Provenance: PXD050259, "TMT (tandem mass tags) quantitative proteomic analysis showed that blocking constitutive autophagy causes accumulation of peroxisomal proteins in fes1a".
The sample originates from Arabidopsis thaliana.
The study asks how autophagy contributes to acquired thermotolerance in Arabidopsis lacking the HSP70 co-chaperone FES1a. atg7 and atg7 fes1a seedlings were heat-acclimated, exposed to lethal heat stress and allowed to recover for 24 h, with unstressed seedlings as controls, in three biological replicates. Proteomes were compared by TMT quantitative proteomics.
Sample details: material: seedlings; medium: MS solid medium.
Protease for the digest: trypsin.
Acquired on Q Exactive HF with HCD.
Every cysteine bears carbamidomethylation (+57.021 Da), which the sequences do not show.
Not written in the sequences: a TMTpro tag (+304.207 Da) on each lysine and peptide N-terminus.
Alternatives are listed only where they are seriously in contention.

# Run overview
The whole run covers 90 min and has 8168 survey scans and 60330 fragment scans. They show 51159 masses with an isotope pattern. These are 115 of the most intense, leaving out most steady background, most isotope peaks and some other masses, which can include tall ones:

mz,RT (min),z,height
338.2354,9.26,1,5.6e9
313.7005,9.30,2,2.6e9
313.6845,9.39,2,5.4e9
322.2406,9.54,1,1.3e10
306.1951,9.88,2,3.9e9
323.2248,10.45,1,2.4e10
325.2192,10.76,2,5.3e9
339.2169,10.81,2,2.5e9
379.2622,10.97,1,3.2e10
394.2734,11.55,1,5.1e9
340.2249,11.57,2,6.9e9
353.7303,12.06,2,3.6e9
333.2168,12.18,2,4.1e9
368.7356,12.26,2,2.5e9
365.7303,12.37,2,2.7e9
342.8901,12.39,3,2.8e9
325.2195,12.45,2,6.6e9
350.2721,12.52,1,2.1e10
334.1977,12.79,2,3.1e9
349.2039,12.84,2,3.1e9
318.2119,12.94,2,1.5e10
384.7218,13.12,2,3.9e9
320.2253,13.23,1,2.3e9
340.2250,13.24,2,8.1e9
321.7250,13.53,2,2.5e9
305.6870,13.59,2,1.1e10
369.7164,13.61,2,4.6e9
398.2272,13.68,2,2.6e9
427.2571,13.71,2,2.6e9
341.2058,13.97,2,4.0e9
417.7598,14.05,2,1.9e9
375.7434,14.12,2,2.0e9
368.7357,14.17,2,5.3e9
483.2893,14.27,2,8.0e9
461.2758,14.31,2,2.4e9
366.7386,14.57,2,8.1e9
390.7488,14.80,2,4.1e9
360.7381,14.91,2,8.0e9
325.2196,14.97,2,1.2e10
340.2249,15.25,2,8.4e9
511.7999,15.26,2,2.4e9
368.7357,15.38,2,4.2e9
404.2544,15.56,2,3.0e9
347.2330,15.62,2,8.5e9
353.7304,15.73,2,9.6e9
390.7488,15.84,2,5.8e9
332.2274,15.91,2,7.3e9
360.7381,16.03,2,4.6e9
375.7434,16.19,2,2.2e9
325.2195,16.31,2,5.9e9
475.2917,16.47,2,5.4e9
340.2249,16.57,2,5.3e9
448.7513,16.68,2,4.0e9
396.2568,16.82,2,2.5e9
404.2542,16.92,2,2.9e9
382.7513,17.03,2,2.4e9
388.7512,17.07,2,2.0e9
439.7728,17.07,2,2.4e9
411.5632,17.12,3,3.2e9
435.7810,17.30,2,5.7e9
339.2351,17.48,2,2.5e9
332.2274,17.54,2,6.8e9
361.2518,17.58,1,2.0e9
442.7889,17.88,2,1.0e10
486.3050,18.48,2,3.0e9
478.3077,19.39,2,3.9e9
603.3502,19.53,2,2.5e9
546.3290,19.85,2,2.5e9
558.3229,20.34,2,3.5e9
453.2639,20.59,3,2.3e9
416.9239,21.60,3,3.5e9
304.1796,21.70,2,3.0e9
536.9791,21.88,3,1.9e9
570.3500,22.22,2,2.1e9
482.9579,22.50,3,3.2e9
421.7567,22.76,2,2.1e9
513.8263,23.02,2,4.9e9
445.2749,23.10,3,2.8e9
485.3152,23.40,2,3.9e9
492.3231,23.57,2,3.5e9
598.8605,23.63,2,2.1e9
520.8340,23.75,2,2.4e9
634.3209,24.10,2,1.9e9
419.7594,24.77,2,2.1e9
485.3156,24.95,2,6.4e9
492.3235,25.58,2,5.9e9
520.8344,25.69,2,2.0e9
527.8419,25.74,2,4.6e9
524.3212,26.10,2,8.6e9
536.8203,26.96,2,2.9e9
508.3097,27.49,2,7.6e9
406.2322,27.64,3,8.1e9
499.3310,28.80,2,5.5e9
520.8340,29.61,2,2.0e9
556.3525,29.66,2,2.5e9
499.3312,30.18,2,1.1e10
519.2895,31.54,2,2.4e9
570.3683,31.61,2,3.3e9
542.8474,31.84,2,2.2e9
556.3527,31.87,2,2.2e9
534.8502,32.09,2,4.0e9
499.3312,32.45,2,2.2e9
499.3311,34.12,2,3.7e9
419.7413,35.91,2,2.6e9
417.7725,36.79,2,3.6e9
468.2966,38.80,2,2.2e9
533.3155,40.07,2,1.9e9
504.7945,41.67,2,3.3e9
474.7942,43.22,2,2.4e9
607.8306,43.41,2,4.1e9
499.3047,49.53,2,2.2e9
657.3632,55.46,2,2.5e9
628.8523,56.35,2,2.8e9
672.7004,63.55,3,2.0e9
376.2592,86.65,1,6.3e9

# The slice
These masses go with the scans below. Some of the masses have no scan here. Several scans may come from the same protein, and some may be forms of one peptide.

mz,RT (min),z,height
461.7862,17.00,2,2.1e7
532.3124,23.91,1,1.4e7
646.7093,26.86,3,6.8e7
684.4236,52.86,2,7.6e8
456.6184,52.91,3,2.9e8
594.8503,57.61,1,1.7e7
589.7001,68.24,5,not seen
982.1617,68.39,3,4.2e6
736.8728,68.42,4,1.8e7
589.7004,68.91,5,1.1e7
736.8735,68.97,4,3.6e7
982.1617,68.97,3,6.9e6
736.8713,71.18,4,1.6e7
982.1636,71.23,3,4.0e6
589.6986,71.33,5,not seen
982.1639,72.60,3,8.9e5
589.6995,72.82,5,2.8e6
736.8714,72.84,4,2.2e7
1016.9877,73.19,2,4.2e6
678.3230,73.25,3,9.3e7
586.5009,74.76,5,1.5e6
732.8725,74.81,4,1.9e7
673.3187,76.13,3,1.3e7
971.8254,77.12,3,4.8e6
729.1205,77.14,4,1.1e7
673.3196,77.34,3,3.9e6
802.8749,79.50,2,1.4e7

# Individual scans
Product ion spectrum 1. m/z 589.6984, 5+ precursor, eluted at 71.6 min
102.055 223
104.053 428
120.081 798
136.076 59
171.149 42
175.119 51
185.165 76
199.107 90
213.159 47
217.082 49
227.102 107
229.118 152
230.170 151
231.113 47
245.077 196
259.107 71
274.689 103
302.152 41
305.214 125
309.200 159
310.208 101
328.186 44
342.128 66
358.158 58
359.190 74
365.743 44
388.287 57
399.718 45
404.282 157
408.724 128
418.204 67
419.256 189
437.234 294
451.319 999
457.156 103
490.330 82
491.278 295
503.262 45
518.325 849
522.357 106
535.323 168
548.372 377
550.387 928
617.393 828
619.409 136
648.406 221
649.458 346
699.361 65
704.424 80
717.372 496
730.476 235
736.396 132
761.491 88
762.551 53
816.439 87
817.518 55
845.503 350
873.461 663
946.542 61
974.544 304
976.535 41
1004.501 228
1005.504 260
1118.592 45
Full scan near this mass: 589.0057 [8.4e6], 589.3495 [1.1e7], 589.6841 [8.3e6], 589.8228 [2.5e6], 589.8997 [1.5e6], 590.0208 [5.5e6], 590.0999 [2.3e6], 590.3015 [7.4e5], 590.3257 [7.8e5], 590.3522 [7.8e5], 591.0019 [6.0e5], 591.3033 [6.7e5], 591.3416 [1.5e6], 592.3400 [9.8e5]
Matches:
  M[+15.9949]GINPIM[+15.9949]MSAGELESGNAGEPAK (confidence 35%)
  M[+15.9949]GINPIMM[+15.9949]SAGELESGNAGEPAK (confidence 25%)
  another sequence or form (confidence 40%)
Localization is not certain.
Source protein: Ribulose bisphosphate carboxylase/oxygenase activase, chloroplastic (RCA, P10896), if the peptide is right
Identified fragments for the leading candidate: imm. E (102.06), imm. M (104.05), whole tag (305.21), y3++ (310.21), y1+ (451.32), y2+ (522.36), y3+ (619.41), b4+ (736.40), b6+ (946.54)
Probable co-eluting peptide: GEPEVGMLVVK/3 at m/z 589.35, with b2+ (491.28), y2+ (550.39), y3+ (649.46), b4+ (717.37), b5+ (816.44), b6+ (873.46), b7+ (1004.50)

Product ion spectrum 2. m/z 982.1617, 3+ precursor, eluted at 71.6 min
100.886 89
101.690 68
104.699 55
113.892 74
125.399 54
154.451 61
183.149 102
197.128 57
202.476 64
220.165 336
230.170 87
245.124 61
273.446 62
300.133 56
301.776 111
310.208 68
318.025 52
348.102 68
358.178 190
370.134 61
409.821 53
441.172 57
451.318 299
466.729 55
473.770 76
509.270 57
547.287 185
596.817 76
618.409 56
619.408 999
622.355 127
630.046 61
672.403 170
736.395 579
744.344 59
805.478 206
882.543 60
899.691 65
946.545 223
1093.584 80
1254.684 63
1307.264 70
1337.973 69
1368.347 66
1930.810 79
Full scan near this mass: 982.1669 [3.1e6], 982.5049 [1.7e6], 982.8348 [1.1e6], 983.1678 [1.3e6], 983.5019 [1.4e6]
Matches:
  M[+15.9949]GINPIM[+15.9949]MSAGELESGNAGEPAK (confidence 90%)
Source protein: Ribulose bisphosphate carboxylase/oxygenase activase, chloroplastic (RCA, P10896)
Identified fragments: internal GNAG (300.13), y3++ (310.21), internal PIM[+15.9949] (358.18), y1+ (451.32), b2+ (509.27), y3+ (619.41), b3+ (622.36), b4-CH4SO+ (672.40), b4+ (736.40), y5+ (805.48), b6+ (946.55), b7+ (1093.58)

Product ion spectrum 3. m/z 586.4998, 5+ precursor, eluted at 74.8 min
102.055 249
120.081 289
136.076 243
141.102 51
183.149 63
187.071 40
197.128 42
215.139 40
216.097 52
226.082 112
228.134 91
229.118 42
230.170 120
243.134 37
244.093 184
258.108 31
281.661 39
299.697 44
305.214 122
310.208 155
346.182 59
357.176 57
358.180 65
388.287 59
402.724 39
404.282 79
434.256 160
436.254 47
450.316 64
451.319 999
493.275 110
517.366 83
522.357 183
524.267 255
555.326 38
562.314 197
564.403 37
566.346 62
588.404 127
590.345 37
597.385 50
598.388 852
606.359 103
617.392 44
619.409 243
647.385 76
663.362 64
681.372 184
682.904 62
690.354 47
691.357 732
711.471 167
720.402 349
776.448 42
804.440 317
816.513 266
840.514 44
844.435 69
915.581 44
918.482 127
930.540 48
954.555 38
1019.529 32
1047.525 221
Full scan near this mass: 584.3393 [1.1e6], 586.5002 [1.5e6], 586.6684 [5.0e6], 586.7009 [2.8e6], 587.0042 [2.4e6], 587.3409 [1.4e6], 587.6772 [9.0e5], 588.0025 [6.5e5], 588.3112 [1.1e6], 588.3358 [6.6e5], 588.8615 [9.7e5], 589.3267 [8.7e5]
Compared with scan 2, this peptide measures about 16.00 Da lighter. Shared peaks include scan 2's y1+, y3+ and y3++. Shifted by that mass: that scan's b2+ to 493.28, b3+ to 606.36, b4+ to 720.40, b6+ to 930.54.
Matches:
  MGINPIM[+15.9949]MSAGELESGNAGEPAK (confidence 50%)
  MGINPIMM[+15.9949]SAGELESGNAGEPAK (confidence 40%)
Localization is not certain.
Source protein: Ribulose bisphosphate carboxylase/oxygenase activase, chloroplastic (RCA, P10896)
Identified fragments for the leading candidate: imm. E (102.06), internal SAG (216.10), internal AGE (258.11), whole tag (305.21), y3++ (310.21), internal PIM[+15.9949] (358.18), b1+ (436.25), y1+ (451.32), b2+ (493.28), y2+ (522.36), b3+ (606.36), y3+ (619.41), b4+ (720.40), b6+ (930.54)

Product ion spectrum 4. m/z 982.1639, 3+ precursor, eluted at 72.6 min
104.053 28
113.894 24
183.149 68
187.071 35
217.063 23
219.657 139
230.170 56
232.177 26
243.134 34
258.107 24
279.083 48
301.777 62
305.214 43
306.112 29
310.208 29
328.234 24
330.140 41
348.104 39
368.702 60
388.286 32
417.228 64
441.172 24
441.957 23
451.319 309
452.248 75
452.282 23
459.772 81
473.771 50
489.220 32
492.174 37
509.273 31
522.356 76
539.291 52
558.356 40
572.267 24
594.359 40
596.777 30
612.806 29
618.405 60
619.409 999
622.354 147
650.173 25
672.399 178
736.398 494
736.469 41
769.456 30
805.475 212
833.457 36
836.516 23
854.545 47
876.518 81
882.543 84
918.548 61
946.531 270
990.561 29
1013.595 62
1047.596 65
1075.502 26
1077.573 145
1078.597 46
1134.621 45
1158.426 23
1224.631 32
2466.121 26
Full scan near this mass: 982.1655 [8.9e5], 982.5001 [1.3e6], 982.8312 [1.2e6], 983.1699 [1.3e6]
The same precursor as scan 2. A modification may sit on another residue here, which would move the fragments between the two sites. Shared peaks include scan 2's b2+, b3+, b4+, b6+, y1+, y3+, y3++ and y5+.
Matches:
  M[+15.9949]GINPIMM[+15.9949]SAGELESGNAGEPAK (confidence 99%)
Source protein: Ribulose bisphosphate carboxylase/oxygenase activase, chloroplastic (RCA, P10896)
Identified fragments: imm. M (104.05), internal GE (187.07), internal EL (243.13), internal AGE (258.11), internal MM[+15.9949] (279.08), whole tag (305.21), internal M[+15.9949]SA (306.11), y3++ (310.21), internal SGNA (330.14), y1+ (451.32), b1+ (452.25), internal PIMM[+15.9949] (489.22), b2+ (509.27), y2+ (522.36), b3-CH4SO+ (558.36), a3+ (594.36), y3+ (619.41), b3+ (622.35), b4-CH4SO+ (672.40), b4+ (736.40), b5-CH4SO+ (769.46), y5+ (805.48), b5+ (833.46), y6+ (876.52), b6+ (946.53), y7+ (990.56), y8+ (1047.60), b7+ (1077.57), y9+ (1134.62), b8+ (1224.63)

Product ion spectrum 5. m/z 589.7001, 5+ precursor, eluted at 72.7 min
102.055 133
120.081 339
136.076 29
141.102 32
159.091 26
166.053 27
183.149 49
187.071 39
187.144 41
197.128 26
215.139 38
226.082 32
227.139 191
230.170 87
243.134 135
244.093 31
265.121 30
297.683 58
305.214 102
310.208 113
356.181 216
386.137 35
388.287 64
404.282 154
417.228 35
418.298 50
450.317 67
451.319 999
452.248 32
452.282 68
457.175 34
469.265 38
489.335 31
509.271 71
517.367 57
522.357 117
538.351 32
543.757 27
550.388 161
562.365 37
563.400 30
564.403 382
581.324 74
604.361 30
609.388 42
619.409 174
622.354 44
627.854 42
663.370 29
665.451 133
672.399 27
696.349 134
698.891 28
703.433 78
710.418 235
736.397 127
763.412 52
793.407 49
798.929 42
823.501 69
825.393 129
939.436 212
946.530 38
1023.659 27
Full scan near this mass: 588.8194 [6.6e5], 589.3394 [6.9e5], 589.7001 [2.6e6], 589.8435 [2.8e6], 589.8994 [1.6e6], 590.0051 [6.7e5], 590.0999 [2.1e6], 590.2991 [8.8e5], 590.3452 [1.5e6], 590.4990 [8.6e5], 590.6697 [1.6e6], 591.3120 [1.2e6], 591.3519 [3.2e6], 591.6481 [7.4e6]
The same neutral mass as scan 2, at another charge. The peaks in common include scan 2's b2+, b3+, b4+, b6+, y1+, y3+ and y3++.
Matches:
  M[+15.9949]GINPIM[+15.9949]MSAGELESGNAGEPAK (confidence 50%)
  M[+15.9949]GINPIMM[+15.9949]SAGELESGNAGEPAK (confidence 40%)
Localization is not certain.
Source protein: Ribulose bisphosphate carboxylase/oxygenase activase, chloroplastic (RCA, P10896)
Identified fragments for the leading candidate: imm. E (102.06), whole tag (305.21), y3++ (310.21), y1+ (451.32), b1+ (452.25), b2+ (509.27), y2+ (522.36), y3+ (619.41), b3+ (622.35), b4-CH4SO+ (672.40), b4+ (736.40), b6+ (946.53)

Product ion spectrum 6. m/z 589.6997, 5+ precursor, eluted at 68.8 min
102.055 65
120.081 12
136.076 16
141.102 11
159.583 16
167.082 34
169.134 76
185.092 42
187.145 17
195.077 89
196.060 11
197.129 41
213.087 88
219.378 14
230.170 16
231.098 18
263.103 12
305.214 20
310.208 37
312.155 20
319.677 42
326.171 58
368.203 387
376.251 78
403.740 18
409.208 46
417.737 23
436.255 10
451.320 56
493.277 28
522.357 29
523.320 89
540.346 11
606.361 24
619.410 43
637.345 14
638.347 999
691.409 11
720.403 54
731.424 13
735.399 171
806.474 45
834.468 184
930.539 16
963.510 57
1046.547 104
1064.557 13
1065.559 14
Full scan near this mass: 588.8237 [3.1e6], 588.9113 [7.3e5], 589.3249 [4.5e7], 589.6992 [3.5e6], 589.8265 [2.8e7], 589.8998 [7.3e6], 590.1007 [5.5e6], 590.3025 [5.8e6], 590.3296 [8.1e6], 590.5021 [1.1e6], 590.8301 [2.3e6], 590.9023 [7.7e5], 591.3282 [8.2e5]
The same neutral mass as scan 2, at another charge, but 3 min earlier. A modification may sit on another residue here, which would move the fragments between the two sites. The peaks in common include that scan's y1+, y3+ and y3++.
Matches:
  MGINPIM[+15.9949]M[+15.9949]SAGELESGNAGEPAK (confidence 90%)
Source protein: Ribulose bisphosphate carboxylase/oxygenase activase, chloroplastic (RCA, P10896)
Identified fragments: imm. E (102.06), whole tag (305.21), y3++ (310.21), b1+ (436.26), y1+ (451.32), b2+ (493.28), y2+ (522.36), b3+ (606.36), y3+ (619.41), b4+ (720.40), y4-NH3+ (731.42), b6+ (930.54)

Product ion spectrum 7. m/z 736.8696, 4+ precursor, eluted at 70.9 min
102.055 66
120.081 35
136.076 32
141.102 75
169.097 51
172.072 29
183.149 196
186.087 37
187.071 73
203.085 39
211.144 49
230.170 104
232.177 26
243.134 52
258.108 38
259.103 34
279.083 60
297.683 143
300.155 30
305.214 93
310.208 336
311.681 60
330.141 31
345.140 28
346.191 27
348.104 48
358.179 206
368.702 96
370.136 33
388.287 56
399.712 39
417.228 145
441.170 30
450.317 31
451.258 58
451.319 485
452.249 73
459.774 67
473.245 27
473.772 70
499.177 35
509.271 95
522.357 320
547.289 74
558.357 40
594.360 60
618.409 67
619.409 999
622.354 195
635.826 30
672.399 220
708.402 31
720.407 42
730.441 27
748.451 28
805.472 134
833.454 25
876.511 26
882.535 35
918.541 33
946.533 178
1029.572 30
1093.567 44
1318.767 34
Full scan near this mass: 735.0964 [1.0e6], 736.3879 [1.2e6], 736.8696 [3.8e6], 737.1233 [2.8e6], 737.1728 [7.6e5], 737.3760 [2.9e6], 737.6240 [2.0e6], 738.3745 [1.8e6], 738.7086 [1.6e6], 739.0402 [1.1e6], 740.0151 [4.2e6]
Same neutral mass as scan 6, at another charge, but 2 min later. A modification may sit on another residue here, which would move the fragments between the two sites. Shared peaks include that scan's y1+, y2+, y3+ and y3++.
Matches:
  M[+15.9949]GINPIM[+15.9949]MSAGELESGNAGEPAK (confidence 90%)
Source protein: Ribulose bisphosphate carboxylase/oxygenase activase, chloroplastic (RCA, P10896)
Identified fragments: imm. E (102.06), internal PA-CO (141.10), internal PA (169.10), internal GN (172.07), internal PI-CO (183.15), internal NA (186.09), internal GE (187.07), internal PI (211.14), internal EL (243.13), internal AGE (258.11), internal SGN (259.10), internal M[+15.9949]M (279.08), internal GEL (300.16), whole tag (305.21), y3++ (310.21), internal SGNA (330.14), internal SAGE (345.14), internal PIM[+15.9949] (358.18), y1+ (451.32), b1+ (452.25), b2+ (509.27), y2+ (522.36), b3-CH4SO+ (558.36), a3+ (594.36), y3+ (619.41), b3+ (622.35), b4-CH4SO+ (672.40), y4-H2O+ (730.44), y4+ (748.45), y5+ (805.47), b5+ (833.45), y6+ (876.51), b6-CH4SO+ (882.54), a6+ (918.54), b6+ (946.53), y8-H2O+ (1029.57), b7+ (1093.57)

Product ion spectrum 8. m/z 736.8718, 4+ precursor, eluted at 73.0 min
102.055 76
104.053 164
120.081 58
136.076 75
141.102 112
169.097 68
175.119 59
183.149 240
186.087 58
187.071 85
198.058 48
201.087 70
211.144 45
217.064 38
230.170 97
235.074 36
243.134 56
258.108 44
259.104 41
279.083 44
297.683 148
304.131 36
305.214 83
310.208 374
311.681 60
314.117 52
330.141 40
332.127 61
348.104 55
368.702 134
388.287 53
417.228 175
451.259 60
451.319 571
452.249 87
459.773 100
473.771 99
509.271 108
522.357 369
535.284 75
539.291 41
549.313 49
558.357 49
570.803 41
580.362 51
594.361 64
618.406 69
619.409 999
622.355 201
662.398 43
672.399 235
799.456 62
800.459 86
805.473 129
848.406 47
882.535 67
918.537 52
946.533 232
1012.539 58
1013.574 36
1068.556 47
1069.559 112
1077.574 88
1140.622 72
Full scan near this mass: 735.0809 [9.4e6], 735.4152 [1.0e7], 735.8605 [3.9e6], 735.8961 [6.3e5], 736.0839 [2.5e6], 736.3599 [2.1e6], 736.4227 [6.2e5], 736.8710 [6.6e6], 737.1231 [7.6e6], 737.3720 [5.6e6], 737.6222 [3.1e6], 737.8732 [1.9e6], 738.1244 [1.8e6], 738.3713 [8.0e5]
The same neutral mass as scan 6, at another charge, but 4 min later. A modification may sit on another residue here, which would move the fragments between the two sites. Shared peaks include that scan's y1+, y2+, y3+ and y3++.
Matches:
  M[+15.9949]GINPIMM[+15.9949]SAGELESGNAGEPAK (confidence 90%)
Source protein: Ribulose bisphosphate carboxylase/oxygenase activase, chloroplastic (RCA, P10896)
Identified fragments: imm. E (102.06), imm. M (104.05), internal PA-CO (141.10), internal PA (169.10), internal PI-CO (183.15), internal NA (186.09), internal GE (187.07), internal PI (211.14), internal M[+15.9949]S-H2O (217.06), internal M[+15.9949]S (235.07), internal EL (243.13), internal AGE (258.11), internal SGN (259.10), internal MM[+15.9949] (279.08), whole tag (305.21), y3++ (310.21), internal SGNA (330.14), y1+ (451.32), b1+ (452.25), b2+ (509.27), y2+ (522.36), b3-CH4SO+ (558.36), a3+ (594.36), y3+ (619.41), b3+ (622.36), b4-CH4SO+ (672.40), y5+ (805.47), b6-CH4SO+ (882.54), a6+ (918.54), b6+ (946.53), b7-CH4SO+ (1013.57), b7+ (1077.57)

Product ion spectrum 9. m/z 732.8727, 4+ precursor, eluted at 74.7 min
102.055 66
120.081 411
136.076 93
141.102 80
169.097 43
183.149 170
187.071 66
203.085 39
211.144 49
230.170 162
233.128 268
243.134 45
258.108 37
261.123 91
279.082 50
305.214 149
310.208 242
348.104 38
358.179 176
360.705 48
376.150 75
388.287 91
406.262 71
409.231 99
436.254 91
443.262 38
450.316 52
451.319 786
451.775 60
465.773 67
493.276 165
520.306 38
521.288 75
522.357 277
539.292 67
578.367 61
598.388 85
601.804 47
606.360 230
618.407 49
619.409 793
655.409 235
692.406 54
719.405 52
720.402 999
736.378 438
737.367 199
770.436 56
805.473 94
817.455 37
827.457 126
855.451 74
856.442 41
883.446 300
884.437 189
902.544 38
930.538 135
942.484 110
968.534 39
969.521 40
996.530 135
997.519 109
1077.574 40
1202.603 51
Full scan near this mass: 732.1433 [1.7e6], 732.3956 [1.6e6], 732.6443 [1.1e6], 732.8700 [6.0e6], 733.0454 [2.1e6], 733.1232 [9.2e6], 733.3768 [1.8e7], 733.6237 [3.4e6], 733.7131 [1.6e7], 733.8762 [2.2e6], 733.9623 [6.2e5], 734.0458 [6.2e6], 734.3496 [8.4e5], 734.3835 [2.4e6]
Against scan 7, this peptide measures about 15.99 Da lighter. Recurring here: that scan's y1+, y2+, y3+, y3++ and y5+. Shifted by that mass: that scan's b1+ to 436.25, b2+ to 493.28, b3+ to 606.36, b5+ to 817.46, b6+ to 930.54.
Matches:
  MGINPIM[+15.9949]MSAGELESGNAGEPAK (confidence 98%)
Source protein: Ribulose bisphosphate carboxylase/oxygenase activase, chloroplastic (RCA, P10896)
Identified fragments: imm. E (102.06), internal PA-CO (141.10), internal PA (169.10), internal PI-CO (183.15), internal GE (187.07), internal PI (211.14), internal EL (243.13), internal AGE (258.11), internal M[+15.9949]M (279.08), whole tag (305.21), y3++ (310.21), internal PIM[+15.9949] (358.18), b1+ (436.25), y1+ (451.32), b2+ (493.28), y2+ (522.36), a3+ (578.37), b3+ (606.36), y3+ (619.41), a4+ (692.41), b4+ (720.40), y5+ (805.47), b5+ (817.46), a6+ (902.54), b6+ (930.54), b7+ (1077.57)

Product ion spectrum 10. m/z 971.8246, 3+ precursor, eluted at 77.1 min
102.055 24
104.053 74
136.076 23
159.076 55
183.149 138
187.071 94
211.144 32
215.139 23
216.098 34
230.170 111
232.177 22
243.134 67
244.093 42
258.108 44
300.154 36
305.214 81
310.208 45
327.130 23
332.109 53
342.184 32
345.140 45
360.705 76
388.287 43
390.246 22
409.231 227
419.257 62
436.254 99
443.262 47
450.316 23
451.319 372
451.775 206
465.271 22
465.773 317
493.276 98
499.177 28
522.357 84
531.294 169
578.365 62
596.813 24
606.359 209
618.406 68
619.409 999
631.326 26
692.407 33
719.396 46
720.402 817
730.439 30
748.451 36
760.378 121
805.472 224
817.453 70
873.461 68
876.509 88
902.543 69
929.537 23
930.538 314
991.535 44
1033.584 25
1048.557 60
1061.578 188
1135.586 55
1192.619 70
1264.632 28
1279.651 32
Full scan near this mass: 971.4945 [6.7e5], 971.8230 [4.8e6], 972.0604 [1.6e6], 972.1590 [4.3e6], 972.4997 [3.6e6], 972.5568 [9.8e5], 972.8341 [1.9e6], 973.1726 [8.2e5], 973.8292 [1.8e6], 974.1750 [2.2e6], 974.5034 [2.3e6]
Against scan 9, this peptide measures about 15.01 Da lighter. Shared peaks include scan 9's b4+, b5+, b6+, y1+, y2+, y3+, y3++ and y5+.
Matches:
  MGINPIMMSAGELESGN[+0.9840]AGEPAK (confidence 99%)
Source protein: Ribulose bisphosphate carboxylase/oxygenase activase, chloroplastic (RCA, P10896)
Identified fragments: imm. E (102.06), imm. M (104.05), internal SA (159.08), internal PI-CO (183.15), internal GE (187.07), internal PI (211.14), internal EL-CO (215.14), internal SAG (216.10), internal EL (243.13), internal GN[+0.9840]A (244.09), internal AGE (258.11), internal GEL (300.15), whole tag (305.21), y3++ (310.21), internal PIM (342.18), internal SAGE (345.14), b1+ (436.25), y1+ (451.32), b2+ (493.28), y2+ (522.36), a3+ (578.37), b3+ (606.36), y3+ (619.41), a4+ (692.41), b4+ (720.40), y4-H2O+ (730.44), y4+ (748.45), y5+ (805.47), b5+ (817.45), y6+ (876.51), a6+ (902.54), b6+ (930.54), y7+ (991.54), a7+ (1033.58), y8+ (1048.56), b7+ (1061.58), y9+ (1135.59), b8+ (1192.62), y10+ (1264.63), b9+ (1279.65)

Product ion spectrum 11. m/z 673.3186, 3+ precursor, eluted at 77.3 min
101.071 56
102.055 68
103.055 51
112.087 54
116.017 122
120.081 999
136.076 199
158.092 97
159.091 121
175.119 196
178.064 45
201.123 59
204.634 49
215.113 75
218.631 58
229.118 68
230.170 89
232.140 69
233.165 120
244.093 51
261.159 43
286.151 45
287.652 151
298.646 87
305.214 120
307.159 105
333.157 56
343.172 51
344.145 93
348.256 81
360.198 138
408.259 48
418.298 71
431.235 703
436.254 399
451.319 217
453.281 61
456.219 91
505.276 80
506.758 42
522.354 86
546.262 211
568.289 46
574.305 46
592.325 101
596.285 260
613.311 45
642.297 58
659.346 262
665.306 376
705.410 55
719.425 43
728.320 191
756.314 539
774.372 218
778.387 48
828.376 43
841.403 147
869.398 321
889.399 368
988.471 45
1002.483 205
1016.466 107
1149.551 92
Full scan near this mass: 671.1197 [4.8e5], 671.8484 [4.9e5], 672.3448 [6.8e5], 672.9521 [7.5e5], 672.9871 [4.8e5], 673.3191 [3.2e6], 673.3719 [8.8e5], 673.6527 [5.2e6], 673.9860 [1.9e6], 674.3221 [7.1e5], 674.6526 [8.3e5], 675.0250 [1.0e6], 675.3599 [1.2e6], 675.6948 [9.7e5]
Matches:
  MCCLFIN[+0.9840]DLDAGAGR (confidence 99%)
Source protein: Ribulose bisphosphate carboxylase/oxygenase activase, chloroplastic (RCA, P10896)
Identified fragments: imm. R-NH3 (112.09), imm. F (120.08), y1-NH3+ (158.09), y1+ (175.12), internal IN[+0.9840]-CO (201.12), y2-NH3+ (215.11), internal IN[+0.9840] (229.12), y2+ (232.14), internal LF-CO (233.17), internal DAG (244.09), internal LF (261.16), y3-NH3+ (286.15), whole tag (305.21), y4-NH3+ (343.17), internal IN[+0.9840]D (344.15), y4+ (360.20), a1+ (408.26), y5+ (431.24), b1+ (436.25), y6+ (546.26), a2+ (568.29), b2+ (596.29), y7+ (659.35), a3+ (728.32), b3+ (756.31), y8+ (774.37), a4+ (841.40), b4+ (869.40), y9+ (889.40), a5+ (988.47), y10+ (1002.48), b5+ (1016.47), y11+ (1149.55)

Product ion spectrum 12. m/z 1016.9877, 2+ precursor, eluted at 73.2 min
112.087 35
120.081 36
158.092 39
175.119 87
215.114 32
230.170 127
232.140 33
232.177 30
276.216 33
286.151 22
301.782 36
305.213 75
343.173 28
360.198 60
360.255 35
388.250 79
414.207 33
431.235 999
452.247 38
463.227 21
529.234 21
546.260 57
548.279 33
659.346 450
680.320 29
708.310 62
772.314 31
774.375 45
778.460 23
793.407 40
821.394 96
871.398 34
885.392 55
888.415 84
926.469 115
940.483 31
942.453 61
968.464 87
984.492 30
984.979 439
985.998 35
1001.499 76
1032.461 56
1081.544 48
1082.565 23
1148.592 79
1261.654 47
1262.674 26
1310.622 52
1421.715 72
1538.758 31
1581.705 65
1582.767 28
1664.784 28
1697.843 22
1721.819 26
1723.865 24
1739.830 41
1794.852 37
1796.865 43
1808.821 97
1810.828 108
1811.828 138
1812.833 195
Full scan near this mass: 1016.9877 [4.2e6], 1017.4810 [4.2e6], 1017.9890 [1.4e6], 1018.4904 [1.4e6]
Relative to scan 11, the neutral mass is about 15.03 Da heavier. Shared peaks include that scan's y1+, y2+, y4+, y5+, y6+, y7+ and y8+.
Matches:
  M[+15.9949]CCLFINDLDAGAGR (confidence 99%)
Source protein: Ribulose bisphosphate carboxylase/oxygenase activase, chloroplastic (RCA, P10896)
Identified fragments: imm. R-NH3 (112.09), imm. F (120.08), y1-NH3+ (158.09), y1+ (175.12), y2-NH3+ (215.11), y2+ (232.14), y3-NH3+ (286.15), whole tag (305.21), y4-NH3+ (343.17), y4+ (360.20), y5-NH3+ (414.21), y5+ (431.24), b1+ (452.25), y6-NH3+ (529.23), y6+ (546.26), b2-CH4SO+ (548.28), y7+ (659.35), b3-CH4SO+ (708.31), b3+ (772.31), y8+ (774.38), b4-CH4SO+ (821.39), y9-NH3+ (871.40), b4+ (885.39), y9+ (888.42), b5-CH4SO+ (968.46), precursor-CH4SO++ (984.98), y10+ (1001.50), b5+ (1032.46), b6-CH4SO+ (1081.54), y12+ (1261.65), b8-CH4SO+ (1310.62), y14+ (1581.71), b14-CH4SO+ (1794.85)

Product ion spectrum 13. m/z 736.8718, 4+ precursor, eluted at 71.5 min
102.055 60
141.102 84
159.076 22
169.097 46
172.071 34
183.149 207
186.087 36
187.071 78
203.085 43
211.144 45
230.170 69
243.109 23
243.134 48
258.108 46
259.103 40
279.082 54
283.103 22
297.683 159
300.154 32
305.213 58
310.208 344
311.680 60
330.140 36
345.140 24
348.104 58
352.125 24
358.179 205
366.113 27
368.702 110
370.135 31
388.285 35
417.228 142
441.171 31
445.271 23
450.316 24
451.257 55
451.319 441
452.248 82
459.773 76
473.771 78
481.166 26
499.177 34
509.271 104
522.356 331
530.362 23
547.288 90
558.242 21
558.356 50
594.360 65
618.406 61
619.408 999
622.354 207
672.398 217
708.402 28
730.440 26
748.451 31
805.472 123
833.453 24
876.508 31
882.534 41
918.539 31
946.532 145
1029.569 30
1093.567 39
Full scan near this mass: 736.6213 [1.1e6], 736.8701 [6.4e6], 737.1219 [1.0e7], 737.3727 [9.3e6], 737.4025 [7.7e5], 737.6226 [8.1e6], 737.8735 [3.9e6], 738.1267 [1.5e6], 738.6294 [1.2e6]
Same precursor as scan 8, but 2 min earlier. A modification may sit on another residue here, which would move the fragments between the two sites. The peaks in common include scan 8's b2+, b3+, b6+, y1+, y2+, y3+, y3++ and y5+.
Matches:
  M[+15.9949]GINPIM[+15.9949]MSAGELESGNAGEPAK (confidence 98%)
Source protein: Ribulose bisphosphate carboxylase/oxygenase activase, chloroplastic (RCA, P10896)
Identified fragments: imm. E (102.06), internal PA-CO (141.10), internal SA (159.08), internal PA (169.10), internal GN (172.07), internal PI-CO (183.15), internal NA (186.09), internal GE (187.07), internal PI (211.14), internal GNA (243.11), internal EL (243.13), internal AGE (258.11), internal SGN (259.10), internal M[+15.9949]M (279.08), internal GEL (300.15), whole tag (305.21), y3++ (310.21), internal SGNA (330.14), internal SAGE (345.14), internal M[+15.9949]MS-H2O (348.10), internal PIM[+15.9949] (358.18), internal M[+15.9949]MS (366.11), b2-CH4SO+ (445.27), y1+ (451.32), b1+ (452.25), b2+ (509.27), y2+ (522.36), b3-CH4SO+ (558.36), a3+ (594.36), y3+ (619.41), b3+ (622.35), b4-CH4SO+ (672.40), y4-H2O+ (730.44), y4+ (748.45), y5+ (805.47), b5+ (833.45), y6+ (876.51), b6-CH4SO+ (882.53), a6+ (918.54), b6+ (946.53), y8-H2O+ (1029.57), b7+ (1093.57)

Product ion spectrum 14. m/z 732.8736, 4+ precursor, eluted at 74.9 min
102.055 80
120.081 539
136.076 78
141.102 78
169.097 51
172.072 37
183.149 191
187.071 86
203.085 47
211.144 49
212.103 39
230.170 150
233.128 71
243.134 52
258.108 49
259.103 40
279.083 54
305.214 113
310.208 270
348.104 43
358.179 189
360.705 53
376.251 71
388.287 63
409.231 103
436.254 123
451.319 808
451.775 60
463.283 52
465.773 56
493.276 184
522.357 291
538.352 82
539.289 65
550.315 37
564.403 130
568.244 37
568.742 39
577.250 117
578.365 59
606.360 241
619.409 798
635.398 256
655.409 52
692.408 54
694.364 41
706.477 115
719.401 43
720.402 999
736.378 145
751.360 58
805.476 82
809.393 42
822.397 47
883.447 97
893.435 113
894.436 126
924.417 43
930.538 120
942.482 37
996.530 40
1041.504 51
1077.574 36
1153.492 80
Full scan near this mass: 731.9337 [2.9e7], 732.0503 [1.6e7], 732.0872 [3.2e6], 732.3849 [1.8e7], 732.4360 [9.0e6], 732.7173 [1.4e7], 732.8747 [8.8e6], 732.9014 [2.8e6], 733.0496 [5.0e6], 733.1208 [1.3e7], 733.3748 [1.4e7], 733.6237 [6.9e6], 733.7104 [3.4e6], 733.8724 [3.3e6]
The same precursor as scan 9 and at about the same time. Recurring here: that scan's b4+, b6+, b7+, y1+, y2+, y3+, y3++ and y5+.
Matches:
  MGINPIM[+15.9949]MSAGELESGNAGEPAK (confidence 90%)
Source protein: Ribulose bisphosphate carboxylase/oxygenase activase, chloroplastic (RCA, P10896)
Identified fragments: imm. E (102.06), internal PA-CO (141.10), internal PA (169.10), internal GN (172.07), internal PI-CO (183.15), internal GE (187.07), internal PI (211.14), internal NP (212.10), internal EL (243.13), internal AGE (258.11), internal SGN (259.10), internal M[+15.9949]M (279.08), whole tag (305.21), y3++ (310.21), internal PIM[+15.9949] (358.18), b1+ (436.25), y1+ (451.32), b2+ (493.28), y2+ (522.36), a3+ (578.37), b3+ (606.36), y3+ (619.41), a4+ (692.41), b4+ (720.40), y5+ (805.48), b6+ (930.54), b7+ (1077.57)

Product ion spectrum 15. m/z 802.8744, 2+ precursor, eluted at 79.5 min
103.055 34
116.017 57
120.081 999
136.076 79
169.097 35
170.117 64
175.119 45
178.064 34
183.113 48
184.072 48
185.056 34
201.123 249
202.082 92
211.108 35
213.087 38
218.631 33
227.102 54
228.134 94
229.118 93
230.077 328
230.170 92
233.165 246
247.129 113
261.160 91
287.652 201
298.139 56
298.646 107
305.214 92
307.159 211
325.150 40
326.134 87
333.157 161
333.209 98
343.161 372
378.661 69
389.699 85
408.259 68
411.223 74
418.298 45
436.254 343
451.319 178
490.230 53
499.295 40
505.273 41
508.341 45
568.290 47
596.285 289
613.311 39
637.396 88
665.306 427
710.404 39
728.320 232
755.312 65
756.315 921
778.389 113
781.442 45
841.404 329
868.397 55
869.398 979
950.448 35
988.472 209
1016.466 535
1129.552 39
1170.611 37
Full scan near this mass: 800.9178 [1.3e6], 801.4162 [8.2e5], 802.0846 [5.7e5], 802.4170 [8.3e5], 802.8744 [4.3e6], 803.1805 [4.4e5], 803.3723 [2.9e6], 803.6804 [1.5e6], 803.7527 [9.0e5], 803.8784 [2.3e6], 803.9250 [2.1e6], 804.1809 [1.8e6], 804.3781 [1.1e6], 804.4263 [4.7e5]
Relative to scan 11, the neutral mass is about 413.20 Da lighter. Recurring here: scan 11's b1+, b2+, b3+, b4+ and b5+.
Matches:
  MCCLFINDLD (confidence 99%)
Source protein: Ribulose bisphosphate carboxylase/oxygenase activase, chloroplastic (RCA, P10896)
Identified fragments: imm. F (120.08), internal ND-CO (202.08), internal IN (228.13), y2-H2O+ (229.12), internal ND (230.08), internal LF-CO (233.17), y2+ (247.13), internal LF (261.16), whole tag (305.21), internal IND (343.16), a1+ (408.26), b1+ (436.25), internal FIND (490.23), a2+ (568.29), b2+ (596.29), a3+ (728.32), b3+ (756.32), a4+ (841.40), b4+ (869.40), a5+ (988.47), b5+ (1016.47), b6+ (1129.55)

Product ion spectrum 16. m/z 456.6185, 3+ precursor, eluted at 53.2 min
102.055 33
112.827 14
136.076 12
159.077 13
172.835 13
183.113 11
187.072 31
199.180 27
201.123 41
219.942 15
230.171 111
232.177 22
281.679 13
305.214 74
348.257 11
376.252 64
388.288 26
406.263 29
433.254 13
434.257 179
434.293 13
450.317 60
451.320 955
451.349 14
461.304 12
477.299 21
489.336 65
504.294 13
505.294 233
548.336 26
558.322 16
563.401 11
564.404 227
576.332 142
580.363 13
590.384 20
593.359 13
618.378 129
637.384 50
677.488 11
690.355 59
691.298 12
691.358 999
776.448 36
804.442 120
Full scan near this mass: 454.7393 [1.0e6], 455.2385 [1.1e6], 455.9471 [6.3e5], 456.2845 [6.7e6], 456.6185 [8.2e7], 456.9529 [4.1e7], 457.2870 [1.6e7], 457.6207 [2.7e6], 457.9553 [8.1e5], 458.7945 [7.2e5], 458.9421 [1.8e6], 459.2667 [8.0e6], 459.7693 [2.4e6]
Matches:
  EAADLIK (confidence 99%)
Source protein: Ribulose bisphosphate carboxylase/oxygenase activase, chloroplastic (RCA, P10896)
Identified fragments: imm. E (102.06), internal AD-CO (159.08), internal AD (187.07), whole tag (305.21), a1+ (406.26), b1+ (434.26), y1-NH3+ (434.29), y1+ (451.32), a2+ (477.30), b2+ (505.29), a3+ (548.34), b3-H2O+ (558.32), y2+ (564.40), b3+ (576.33), y3+ (677.49), b4+ (691.36), a5+ (776.45), b5+ (804.44)

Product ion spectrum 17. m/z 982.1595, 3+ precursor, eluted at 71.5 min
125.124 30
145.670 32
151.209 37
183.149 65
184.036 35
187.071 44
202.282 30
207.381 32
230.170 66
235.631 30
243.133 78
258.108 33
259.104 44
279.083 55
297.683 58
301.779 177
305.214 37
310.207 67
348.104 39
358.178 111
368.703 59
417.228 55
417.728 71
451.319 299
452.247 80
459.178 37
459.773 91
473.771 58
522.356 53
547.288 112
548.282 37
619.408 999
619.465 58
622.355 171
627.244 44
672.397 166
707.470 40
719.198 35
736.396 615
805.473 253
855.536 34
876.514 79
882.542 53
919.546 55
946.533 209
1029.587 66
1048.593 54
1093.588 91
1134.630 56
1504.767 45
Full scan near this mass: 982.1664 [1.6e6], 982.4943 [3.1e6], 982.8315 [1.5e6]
The same neutral mass as scan 8, at another charge. A modification may sit on another residue here, which would move the fragments between the two sites. The peaks in common include scan 8's b1+, b3+, b6+, y1+, y2+, y3+, y3++ and y5+.
Matches:
  M[+15.9949]GINPIM[+15.9949]MSAGELESGNAGEPAK (confidence 95%)
Source protein: Ribulose bisphosphate carboxylase/oxygenase activase, chloroplastic (RCA, P10896)
Identified fragments: internal GE (187.07), internal EL (243.13), internal AGE (258.11), internal SGN (259.10), internal M[+15.9949]M (279.08), whole tag (305.21), y3++ (310.21), internal PIM[+15.9949] (358.18), y1+ (451.32), b1+ (452.25), y2+ (522.36), y3+ (619.41), b3+ (622.36), b4-CH4SO+ (672.40), b4+ (736.40), y5+ (805.47), y6+ (876.51), b6+ (946.53)

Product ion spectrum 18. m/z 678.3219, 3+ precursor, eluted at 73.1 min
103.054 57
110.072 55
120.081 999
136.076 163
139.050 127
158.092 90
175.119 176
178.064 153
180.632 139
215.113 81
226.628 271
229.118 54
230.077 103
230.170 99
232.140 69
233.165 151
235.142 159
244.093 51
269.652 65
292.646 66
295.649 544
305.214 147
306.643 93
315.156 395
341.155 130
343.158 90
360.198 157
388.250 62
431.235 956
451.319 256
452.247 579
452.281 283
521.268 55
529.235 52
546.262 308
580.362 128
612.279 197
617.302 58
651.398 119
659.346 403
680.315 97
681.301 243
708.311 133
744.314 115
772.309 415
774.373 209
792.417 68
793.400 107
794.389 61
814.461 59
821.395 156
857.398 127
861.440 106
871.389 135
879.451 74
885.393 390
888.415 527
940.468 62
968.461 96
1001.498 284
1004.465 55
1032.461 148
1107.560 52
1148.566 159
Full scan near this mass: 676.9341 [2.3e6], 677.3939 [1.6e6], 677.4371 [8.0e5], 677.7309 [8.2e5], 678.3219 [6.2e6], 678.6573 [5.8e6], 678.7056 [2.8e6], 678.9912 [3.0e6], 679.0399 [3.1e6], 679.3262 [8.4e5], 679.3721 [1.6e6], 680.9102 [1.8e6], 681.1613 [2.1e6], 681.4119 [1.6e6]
Same neutral mass as scan 12, in a different charge state and at about the same time. Shared peaks include that scan's y2+, y4+, y5+, y6+, y7+, y8+, y9+ and y10+.
Matches:
  M[+15.9949]CCLFINDLDAGAGR (confidence 99%)
Source protein: Ribulose bisphosphate carboxylase/oxygenase activase, chloroplastic (RCA, P10896)
Identified fragments: imm. F (120.08), y1-NH3+ (158.09), y1+ (175.12), y2-NH3+ (215.11), internal DL (229.12), internal ND (230.08), y2+ (232.14), internal DAG (244.09), whole tag (305.21), internal IND (343.16), y4+ (360.20), y5+ (431.24), b1+ (452.25), y6-NH3+ (529.24), y6+ (546.26), b2+ (612.28), y7+ (659.35), b3-CH4SO+ (708.31), a3+ (744.31), b3+ (772.31), y8+ (774.37), b4-CH4SO+ (821.40), a4+ (857.40), y9-NH3+ (871.39), b4+ (885.39), y9+ (888.42), b5-CH4SO+ (968.46), y10+ (1001.50), a5+ (1004.47), b5+ (1032.46), y11+ (1148.57)
Probable co-eluting peptide: FPQDSVELYAEK/3 at m/z 678.71, with y1+ (451.32), y2+ (580.36), y3+ (651.40), b4+ (792.42), y4+ (814.46), b5+ (879.45), b7+ (1107.56)

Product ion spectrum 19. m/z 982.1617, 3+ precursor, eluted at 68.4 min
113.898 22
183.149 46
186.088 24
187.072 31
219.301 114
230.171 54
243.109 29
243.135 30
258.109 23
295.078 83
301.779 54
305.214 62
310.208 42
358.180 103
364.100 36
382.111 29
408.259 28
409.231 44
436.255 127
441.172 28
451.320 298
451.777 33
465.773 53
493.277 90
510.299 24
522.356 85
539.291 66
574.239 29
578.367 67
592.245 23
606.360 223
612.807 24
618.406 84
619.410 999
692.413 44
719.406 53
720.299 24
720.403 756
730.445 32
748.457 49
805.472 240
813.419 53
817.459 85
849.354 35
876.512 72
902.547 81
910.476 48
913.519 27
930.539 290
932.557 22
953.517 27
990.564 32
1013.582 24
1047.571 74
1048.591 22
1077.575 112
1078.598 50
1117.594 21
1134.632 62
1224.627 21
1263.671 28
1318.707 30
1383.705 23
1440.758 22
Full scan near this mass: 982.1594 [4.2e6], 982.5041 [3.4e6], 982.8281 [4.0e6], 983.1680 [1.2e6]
The same precursor as scan 2, but 3 min earlier. A modification may sit on another residue here, which would move the fragments between the two sites. Shared peaks include scan 2's y1+, y3+, y3++ and y5+.
Matches:
  MGINPIM[+15.9949]M[+15.9949]SAGELESGNAGEPAK (confidence 99%)
Source protein: Ribulose bisphosphate carboxylase/oxygenase activase, chloroplastic (RCA, P10896)
Identified fragments: internal NA (186.09), internal GE (187.07), internal GNA (243.11), internal EL (243.14), internal AGE (258.11), internal M[+15.9949]M[+15.9949] (295.08), whole tag (305.21), y3++ (310.21), internal PIM[+15.9949] (358.18), internal M[+15.9949]M[+15.9949]S-H2O (364.10), internal M[+15.9949]M[+15.9949]S (382.11), a1+ (408.26), b1+ (436.26), y1+ (451.32), b2+ (493.28), y2+ (522.36), a3+ (578.37), internal PIM[+15.9949]M[+15.9949]S (592.25), b3+ (606.36), y3+ (619.41), a4+ (692.41), b4+ (720.40), y4-H2O+ (730.45), y4+ (748.46), y5+ (805.47), b5+ (817.46), y6+ (876.51), a6+ (902.55), b6-NH3+ (913.52), b6+ (930.54), y7+ (990.56), b7-CH4SO+ (1013.58), y8+ (1047.57), b7+ (1077.58)

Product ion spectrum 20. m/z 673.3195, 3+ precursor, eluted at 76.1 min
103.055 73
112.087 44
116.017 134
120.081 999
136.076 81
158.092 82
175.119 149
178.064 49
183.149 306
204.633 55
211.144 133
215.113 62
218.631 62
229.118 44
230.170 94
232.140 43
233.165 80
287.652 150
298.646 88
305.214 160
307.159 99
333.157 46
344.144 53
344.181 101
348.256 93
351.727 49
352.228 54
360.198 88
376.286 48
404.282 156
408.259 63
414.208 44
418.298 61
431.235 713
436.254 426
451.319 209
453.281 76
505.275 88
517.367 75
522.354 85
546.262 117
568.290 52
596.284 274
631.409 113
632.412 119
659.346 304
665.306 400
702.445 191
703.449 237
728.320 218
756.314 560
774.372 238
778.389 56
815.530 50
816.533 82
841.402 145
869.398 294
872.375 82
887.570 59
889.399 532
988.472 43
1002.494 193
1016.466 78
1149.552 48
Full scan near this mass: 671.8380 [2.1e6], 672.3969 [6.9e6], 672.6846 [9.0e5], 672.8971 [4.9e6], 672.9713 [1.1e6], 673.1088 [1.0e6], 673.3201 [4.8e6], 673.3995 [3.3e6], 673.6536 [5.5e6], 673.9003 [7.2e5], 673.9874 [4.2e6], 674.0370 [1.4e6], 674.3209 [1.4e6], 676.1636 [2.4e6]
Same precursor as scan 11. Shared peaks include that scan's y2+, y4+, y5+, y6+, y7+, y8+, y9+ and y11+.
Matches:
  MCCLFIN[+0.9840]DLDAGAGR (confidence 99%)
Source protein: Ribulose bisphosphate carboxylase/oxygenase activase, chloroplastic (RCA, P10896)
Identified fragments: imm. R-NH3 (112.09), imm. F (120.08), y1-NH3+ (158.09), y1+ (175.12), y2-NH3+ (215.11), internal IN[+0.9840] (229.12), y2+ (232.14), whole tag (305.21), internal IN[+0.9840]D (344.14), y4+ (360.20), a1+ (408.26), y5-NH3+ (414.21), y5+ (431.24), b1+ (436.25), y6+ (546.26), a2+ (568.29), b2+ (596.28), y7+ (659.35), a3+ (728.32), b3+ (756.31), y8+ (774.37), a4+ (841.40), b4+ (869.40), y9-NH3+ (872.38), y9+ (889.40), a5+ (988.47), b5+ (1016.47), y11+ (1149.55)

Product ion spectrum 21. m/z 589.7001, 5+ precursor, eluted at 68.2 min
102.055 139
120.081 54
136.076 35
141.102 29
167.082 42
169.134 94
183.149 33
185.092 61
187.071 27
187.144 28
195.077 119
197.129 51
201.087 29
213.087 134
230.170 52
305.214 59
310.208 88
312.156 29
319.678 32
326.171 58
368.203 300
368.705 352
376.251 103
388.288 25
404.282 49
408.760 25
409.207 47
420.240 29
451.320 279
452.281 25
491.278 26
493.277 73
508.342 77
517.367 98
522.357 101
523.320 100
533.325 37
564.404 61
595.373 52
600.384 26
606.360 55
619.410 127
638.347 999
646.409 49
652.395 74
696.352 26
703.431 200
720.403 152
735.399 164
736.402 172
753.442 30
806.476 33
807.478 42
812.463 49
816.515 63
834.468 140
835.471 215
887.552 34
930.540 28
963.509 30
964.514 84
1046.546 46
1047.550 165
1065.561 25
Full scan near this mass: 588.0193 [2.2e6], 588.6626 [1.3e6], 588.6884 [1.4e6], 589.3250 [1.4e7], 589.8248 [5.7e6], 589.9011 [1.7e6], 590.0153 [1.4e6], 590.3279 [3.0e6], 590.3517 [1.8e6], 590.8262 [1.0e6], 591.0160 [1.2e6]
The same neutral mass as scan 2, at another charge, but 3 min earlier. A modification may sit on another residue here, which would move the fragments between the two sites. The peaks in common include scan 2's y1+, y3+ and y3++.
Matches:
  MGINPIM[+15.9949]M[+15.9949]SAGELESGNAGEPAK (confidence 90%)
Source protein: Ribulose bisphosphate carboxylase/oxygenase activase, chloroplastic (RCA, P10896)
Identified fragments: imm. E (102.06), whole tag (305.21), y3++ (310.21), y1+ (451.32), b2+ (493.28), y2+ (522.36), b3+ (606.36), y3+ (619.41), b4+ (720.40), b6+ (930.54)
Probable co-eluting peptide: DLIGIAETGSGK/3 at m/z 590.35, with y2+ (508.34), b2+ (533.33), y3+ (595.37), b3+ (646.41), y4+ (652.40), b4+ (703.43), y5+ (753.44), b5+ (816.52), b6+ (887.55)

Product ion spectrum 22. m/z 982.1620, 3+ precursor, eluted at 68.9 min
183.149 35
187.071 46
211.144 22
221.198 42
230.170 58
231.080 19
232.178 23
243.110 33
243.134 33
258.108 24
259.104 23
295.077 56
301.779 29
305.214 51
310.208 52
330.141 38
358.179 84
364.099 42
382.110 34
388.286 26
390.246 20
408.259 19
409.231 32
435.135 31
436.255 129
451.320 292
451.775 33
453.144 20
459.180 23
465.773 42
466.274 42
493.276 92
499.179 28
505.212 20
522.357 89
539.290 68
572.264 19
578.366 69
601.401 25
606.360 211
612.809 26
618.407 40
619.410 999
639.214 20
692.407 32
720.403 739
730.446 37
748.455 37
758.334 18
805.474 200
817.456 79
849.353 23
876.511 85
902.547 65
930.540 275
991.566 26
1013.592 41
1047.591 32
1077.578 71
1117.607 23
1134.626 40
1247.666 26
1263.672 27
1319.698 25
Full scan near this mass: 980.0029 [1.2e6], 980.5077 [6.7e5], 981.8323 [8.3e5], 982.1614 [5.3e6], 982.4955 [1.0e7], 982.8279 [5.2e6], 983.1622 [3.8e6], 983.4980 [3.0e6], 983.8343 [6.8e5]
Same neutral mass as scan 21, in a different charge state. Shared peaks include that scan's b2+, b3+, b4+, b6+, y1+, y2+, y3+ and y3++.
Matches:
  MGINPIM[+15.9949]M[+15.9949]SAGELESGNAGEPAK (confidence 99%)
Source protein: Ribulose bisphosphate carboxylase/oxygenase activase, chloroplastic (RCA, P10896)
Identified fragments: internal PI-CO (183.15), internal GE (187.07), internal PI (211.14), internal GNA (243.11), internal EL (243.13), internal AGE (258.11), internal SGN (259.10), internal M[+15.9949]M[+15.9949] (295.08), whole tag (305.21), y3++ (310.21), internal SGNA (330.14), internal PIM[+15.9949] (358.18), internal M[+15.9949]M[+15.9949]S-H2O (364.10), internal M[+15.9949]M[+15.9949]S (382.11), a1+ (408.26), b1+ (436.26), y1+ (451.32), internal M[+15.9949]M[+15.9949]SA (453.14), b2+ (493.28), internal PIM[+15.9949]M[+15.9949] (505.21), y2+ (522.36), a3+ (578.37), y3-H2O+ (601.40), b3+ (606.36), y3+ (619.41), a4+ (692.41), b4+ (720.40), y4-H2O+ (730.45), y4+ (748.46), y5+ (805.47), b5+ (817.46), y6+ (876.51), a6+ (902.55), b6+ (930.54), b7+ (1077.58)

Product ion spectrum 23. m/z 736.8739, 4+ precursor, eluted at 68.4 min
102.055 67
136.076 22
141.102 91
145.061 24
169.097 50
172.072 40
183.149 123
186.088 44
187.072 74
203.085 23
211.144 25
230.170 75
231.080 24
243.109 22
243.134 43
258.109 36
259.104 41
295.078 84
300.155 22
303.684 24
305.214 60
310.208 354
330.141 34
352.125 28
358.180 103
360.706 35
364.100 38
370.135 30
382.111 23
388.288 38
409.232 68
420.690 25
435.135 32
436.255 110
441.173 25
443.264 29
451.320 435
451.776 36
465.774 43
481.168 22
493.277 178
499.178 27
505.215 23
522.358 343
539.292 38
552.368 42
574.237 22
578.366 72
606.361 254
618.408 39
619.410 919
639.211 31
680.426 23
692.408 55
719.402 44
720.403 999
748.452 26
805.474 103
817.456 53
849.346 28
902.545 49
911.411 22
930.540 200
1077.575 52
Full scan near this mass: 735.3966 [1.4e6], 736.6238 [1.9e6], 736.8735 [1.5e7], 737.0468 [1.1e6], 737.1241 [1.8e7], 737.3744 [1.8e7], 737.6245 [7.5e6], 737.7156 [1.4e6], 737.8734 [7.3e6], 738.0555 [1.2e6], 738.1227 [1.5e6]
The same neutral mass as scan 22, in a different charge state and at about the same time. Shared peaks include scan 22's b6+, b7+, y1+, y2+, y3+, y3++, y4+ and y5+.
Matches:
  MGINPIM[+15.9949]M[+15.9949]SAGELESGNAGEPAK (confidence 99%)
Source protein: Ribulose bisphosphate carboxylase/oxygenase activase, chloroplastic (RCA, P10896)
Identified fragments: imm. E (102.06), internal PA-CO (141.10), internal SG (145.06), internal PA (169.10), internal GN (172.07), internal PI-CO (183.15), internal NA (186.09), internal GE (187.07), internal PI (211.14), internal GNA (243.11), internal EL (243.13), internal AGE (258.11), internal SGN (259.10), internal M[+15.9949]M[+15.9949] (295.08), internal GEL (300.16), whole tag (305.21), y3++ (310.21), internal SGNA (330.14), internal PIM[+15.9949] (358.18), internal M[+15.9949]M[+15.9949]S-H2O (364.10), internal M[+15.9949]M[+15.9949]S (382.11), b1+ (436.26), y1+ (451.32), b2+ (493.28), internal PIM[+15.9949]M[+15.9949] (505.22), y2+ (522.36), a3+ (578.37), b3+ (606.36), y3+ (619.41), a4+ (692.41), b4+ (720.40), y4+ (748.45), y5+ (805.47), b5+ (817.46), a6+ (902.55), b6+ (930.54), b7+ (1077.58)

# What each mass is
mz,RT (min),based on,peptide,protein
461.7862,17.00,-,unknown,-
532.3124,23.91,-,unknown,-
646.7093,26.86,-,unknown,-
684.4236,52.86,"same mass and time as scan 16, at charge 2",EAADLIK,RCA
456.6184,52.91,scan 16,EAADLIK,RCA
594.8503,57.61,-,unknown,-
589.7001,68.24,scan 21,MGINPIM[+15.9949]M[+15.9949]SAGELESGNAGEPAK,RCA
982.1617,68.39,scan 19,MGINPIM[+15.9949]M[+15.9949]SAGELESGNAGEPAK,RCA
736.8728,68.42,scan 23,MGINPIM[+15.9949]M[+15.9949]SAGELESGNAGEPAK,RCA
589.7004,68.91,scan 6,MGINPIM[+15.9949]M[+15.9949]SAGELESGNAGEPAK,RCA
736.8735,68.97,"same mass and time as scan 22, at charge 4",MGINPIM[+15.9949]M[+15.9949]SAGELESGNAGEPAK,RCA
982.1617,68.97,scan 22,MGINPIM[+15.9949]M[+15.9949]SAGELESGNAGEPAK,RCA
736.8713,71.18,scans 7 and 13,M[+15.9949]GINPIM[+15.9949]MSAGELESGNAGEPAK,RCA
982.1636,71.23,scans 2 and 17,M[+15.9949]GINPIM[+15.9949]MSAGELESGNAGEPAK,RCA
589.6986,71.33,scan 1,M[+15.9949]GINPIM[+15.9949]MSAGELESGNAGEPAK (only a guess),"RCA, if the peptide is right"
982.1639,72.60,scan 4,M[+15.9949]GINPIMM[+15.9949]SAGELESGNAGEPAK,RCA
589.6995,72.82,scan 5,M[+15.9949]GINPIM[+15.9949]MSAGELESGNAGEPAK (site uncertain),RCA
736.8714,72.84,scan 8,M[+15.9949]GINPIMM[+15.9949]SAGELESGNAGEPAK,RCA
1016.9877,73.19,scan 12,M[+15.9949]CCLFINDLDAGAGR,RCA
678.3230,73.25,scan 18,M[+15.9949]CCLFINDLDAGAGR,RCA
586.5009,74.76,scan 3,MGINPIM[+15.9949]MSAGELESGNAGEPAK (site uncertain),RCA
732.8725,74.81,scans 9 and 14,MGINPIM[+15.9949]MSAGELESGNAGEPAK,RCA
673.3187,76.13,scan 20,MCCLFIN[+0.9840]DLDAGAGR,RCA
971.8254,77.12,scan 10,MGINPIMMSAGELESGN[+0.9840]AGEPAK,RCA
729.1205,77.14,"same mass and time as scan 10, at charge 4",MGINPIMMSAGELESGN[+0.9840]AGEPAK,RCA
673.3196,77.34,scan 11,MCCLFIN[+0.9840]DLDAGAGR,RCA
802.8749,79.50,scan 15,MCCLFINDLD,RCA

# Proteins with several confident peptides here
- Scans 2, 3, 4, 5, 6, 7, 8, 9, 10, 11, 12, 13, 14, 15, 16, 17, 18, 19, 20, 21, 22 and 23: 4 peptides of Ribulose bisphosphate carboxylase/oxygenase activase, chloroplastic (RCA, P10896). These scans cover residues 182-204, 212-218 and 222-236 of its 474 residues. Scan 1 may belong here too.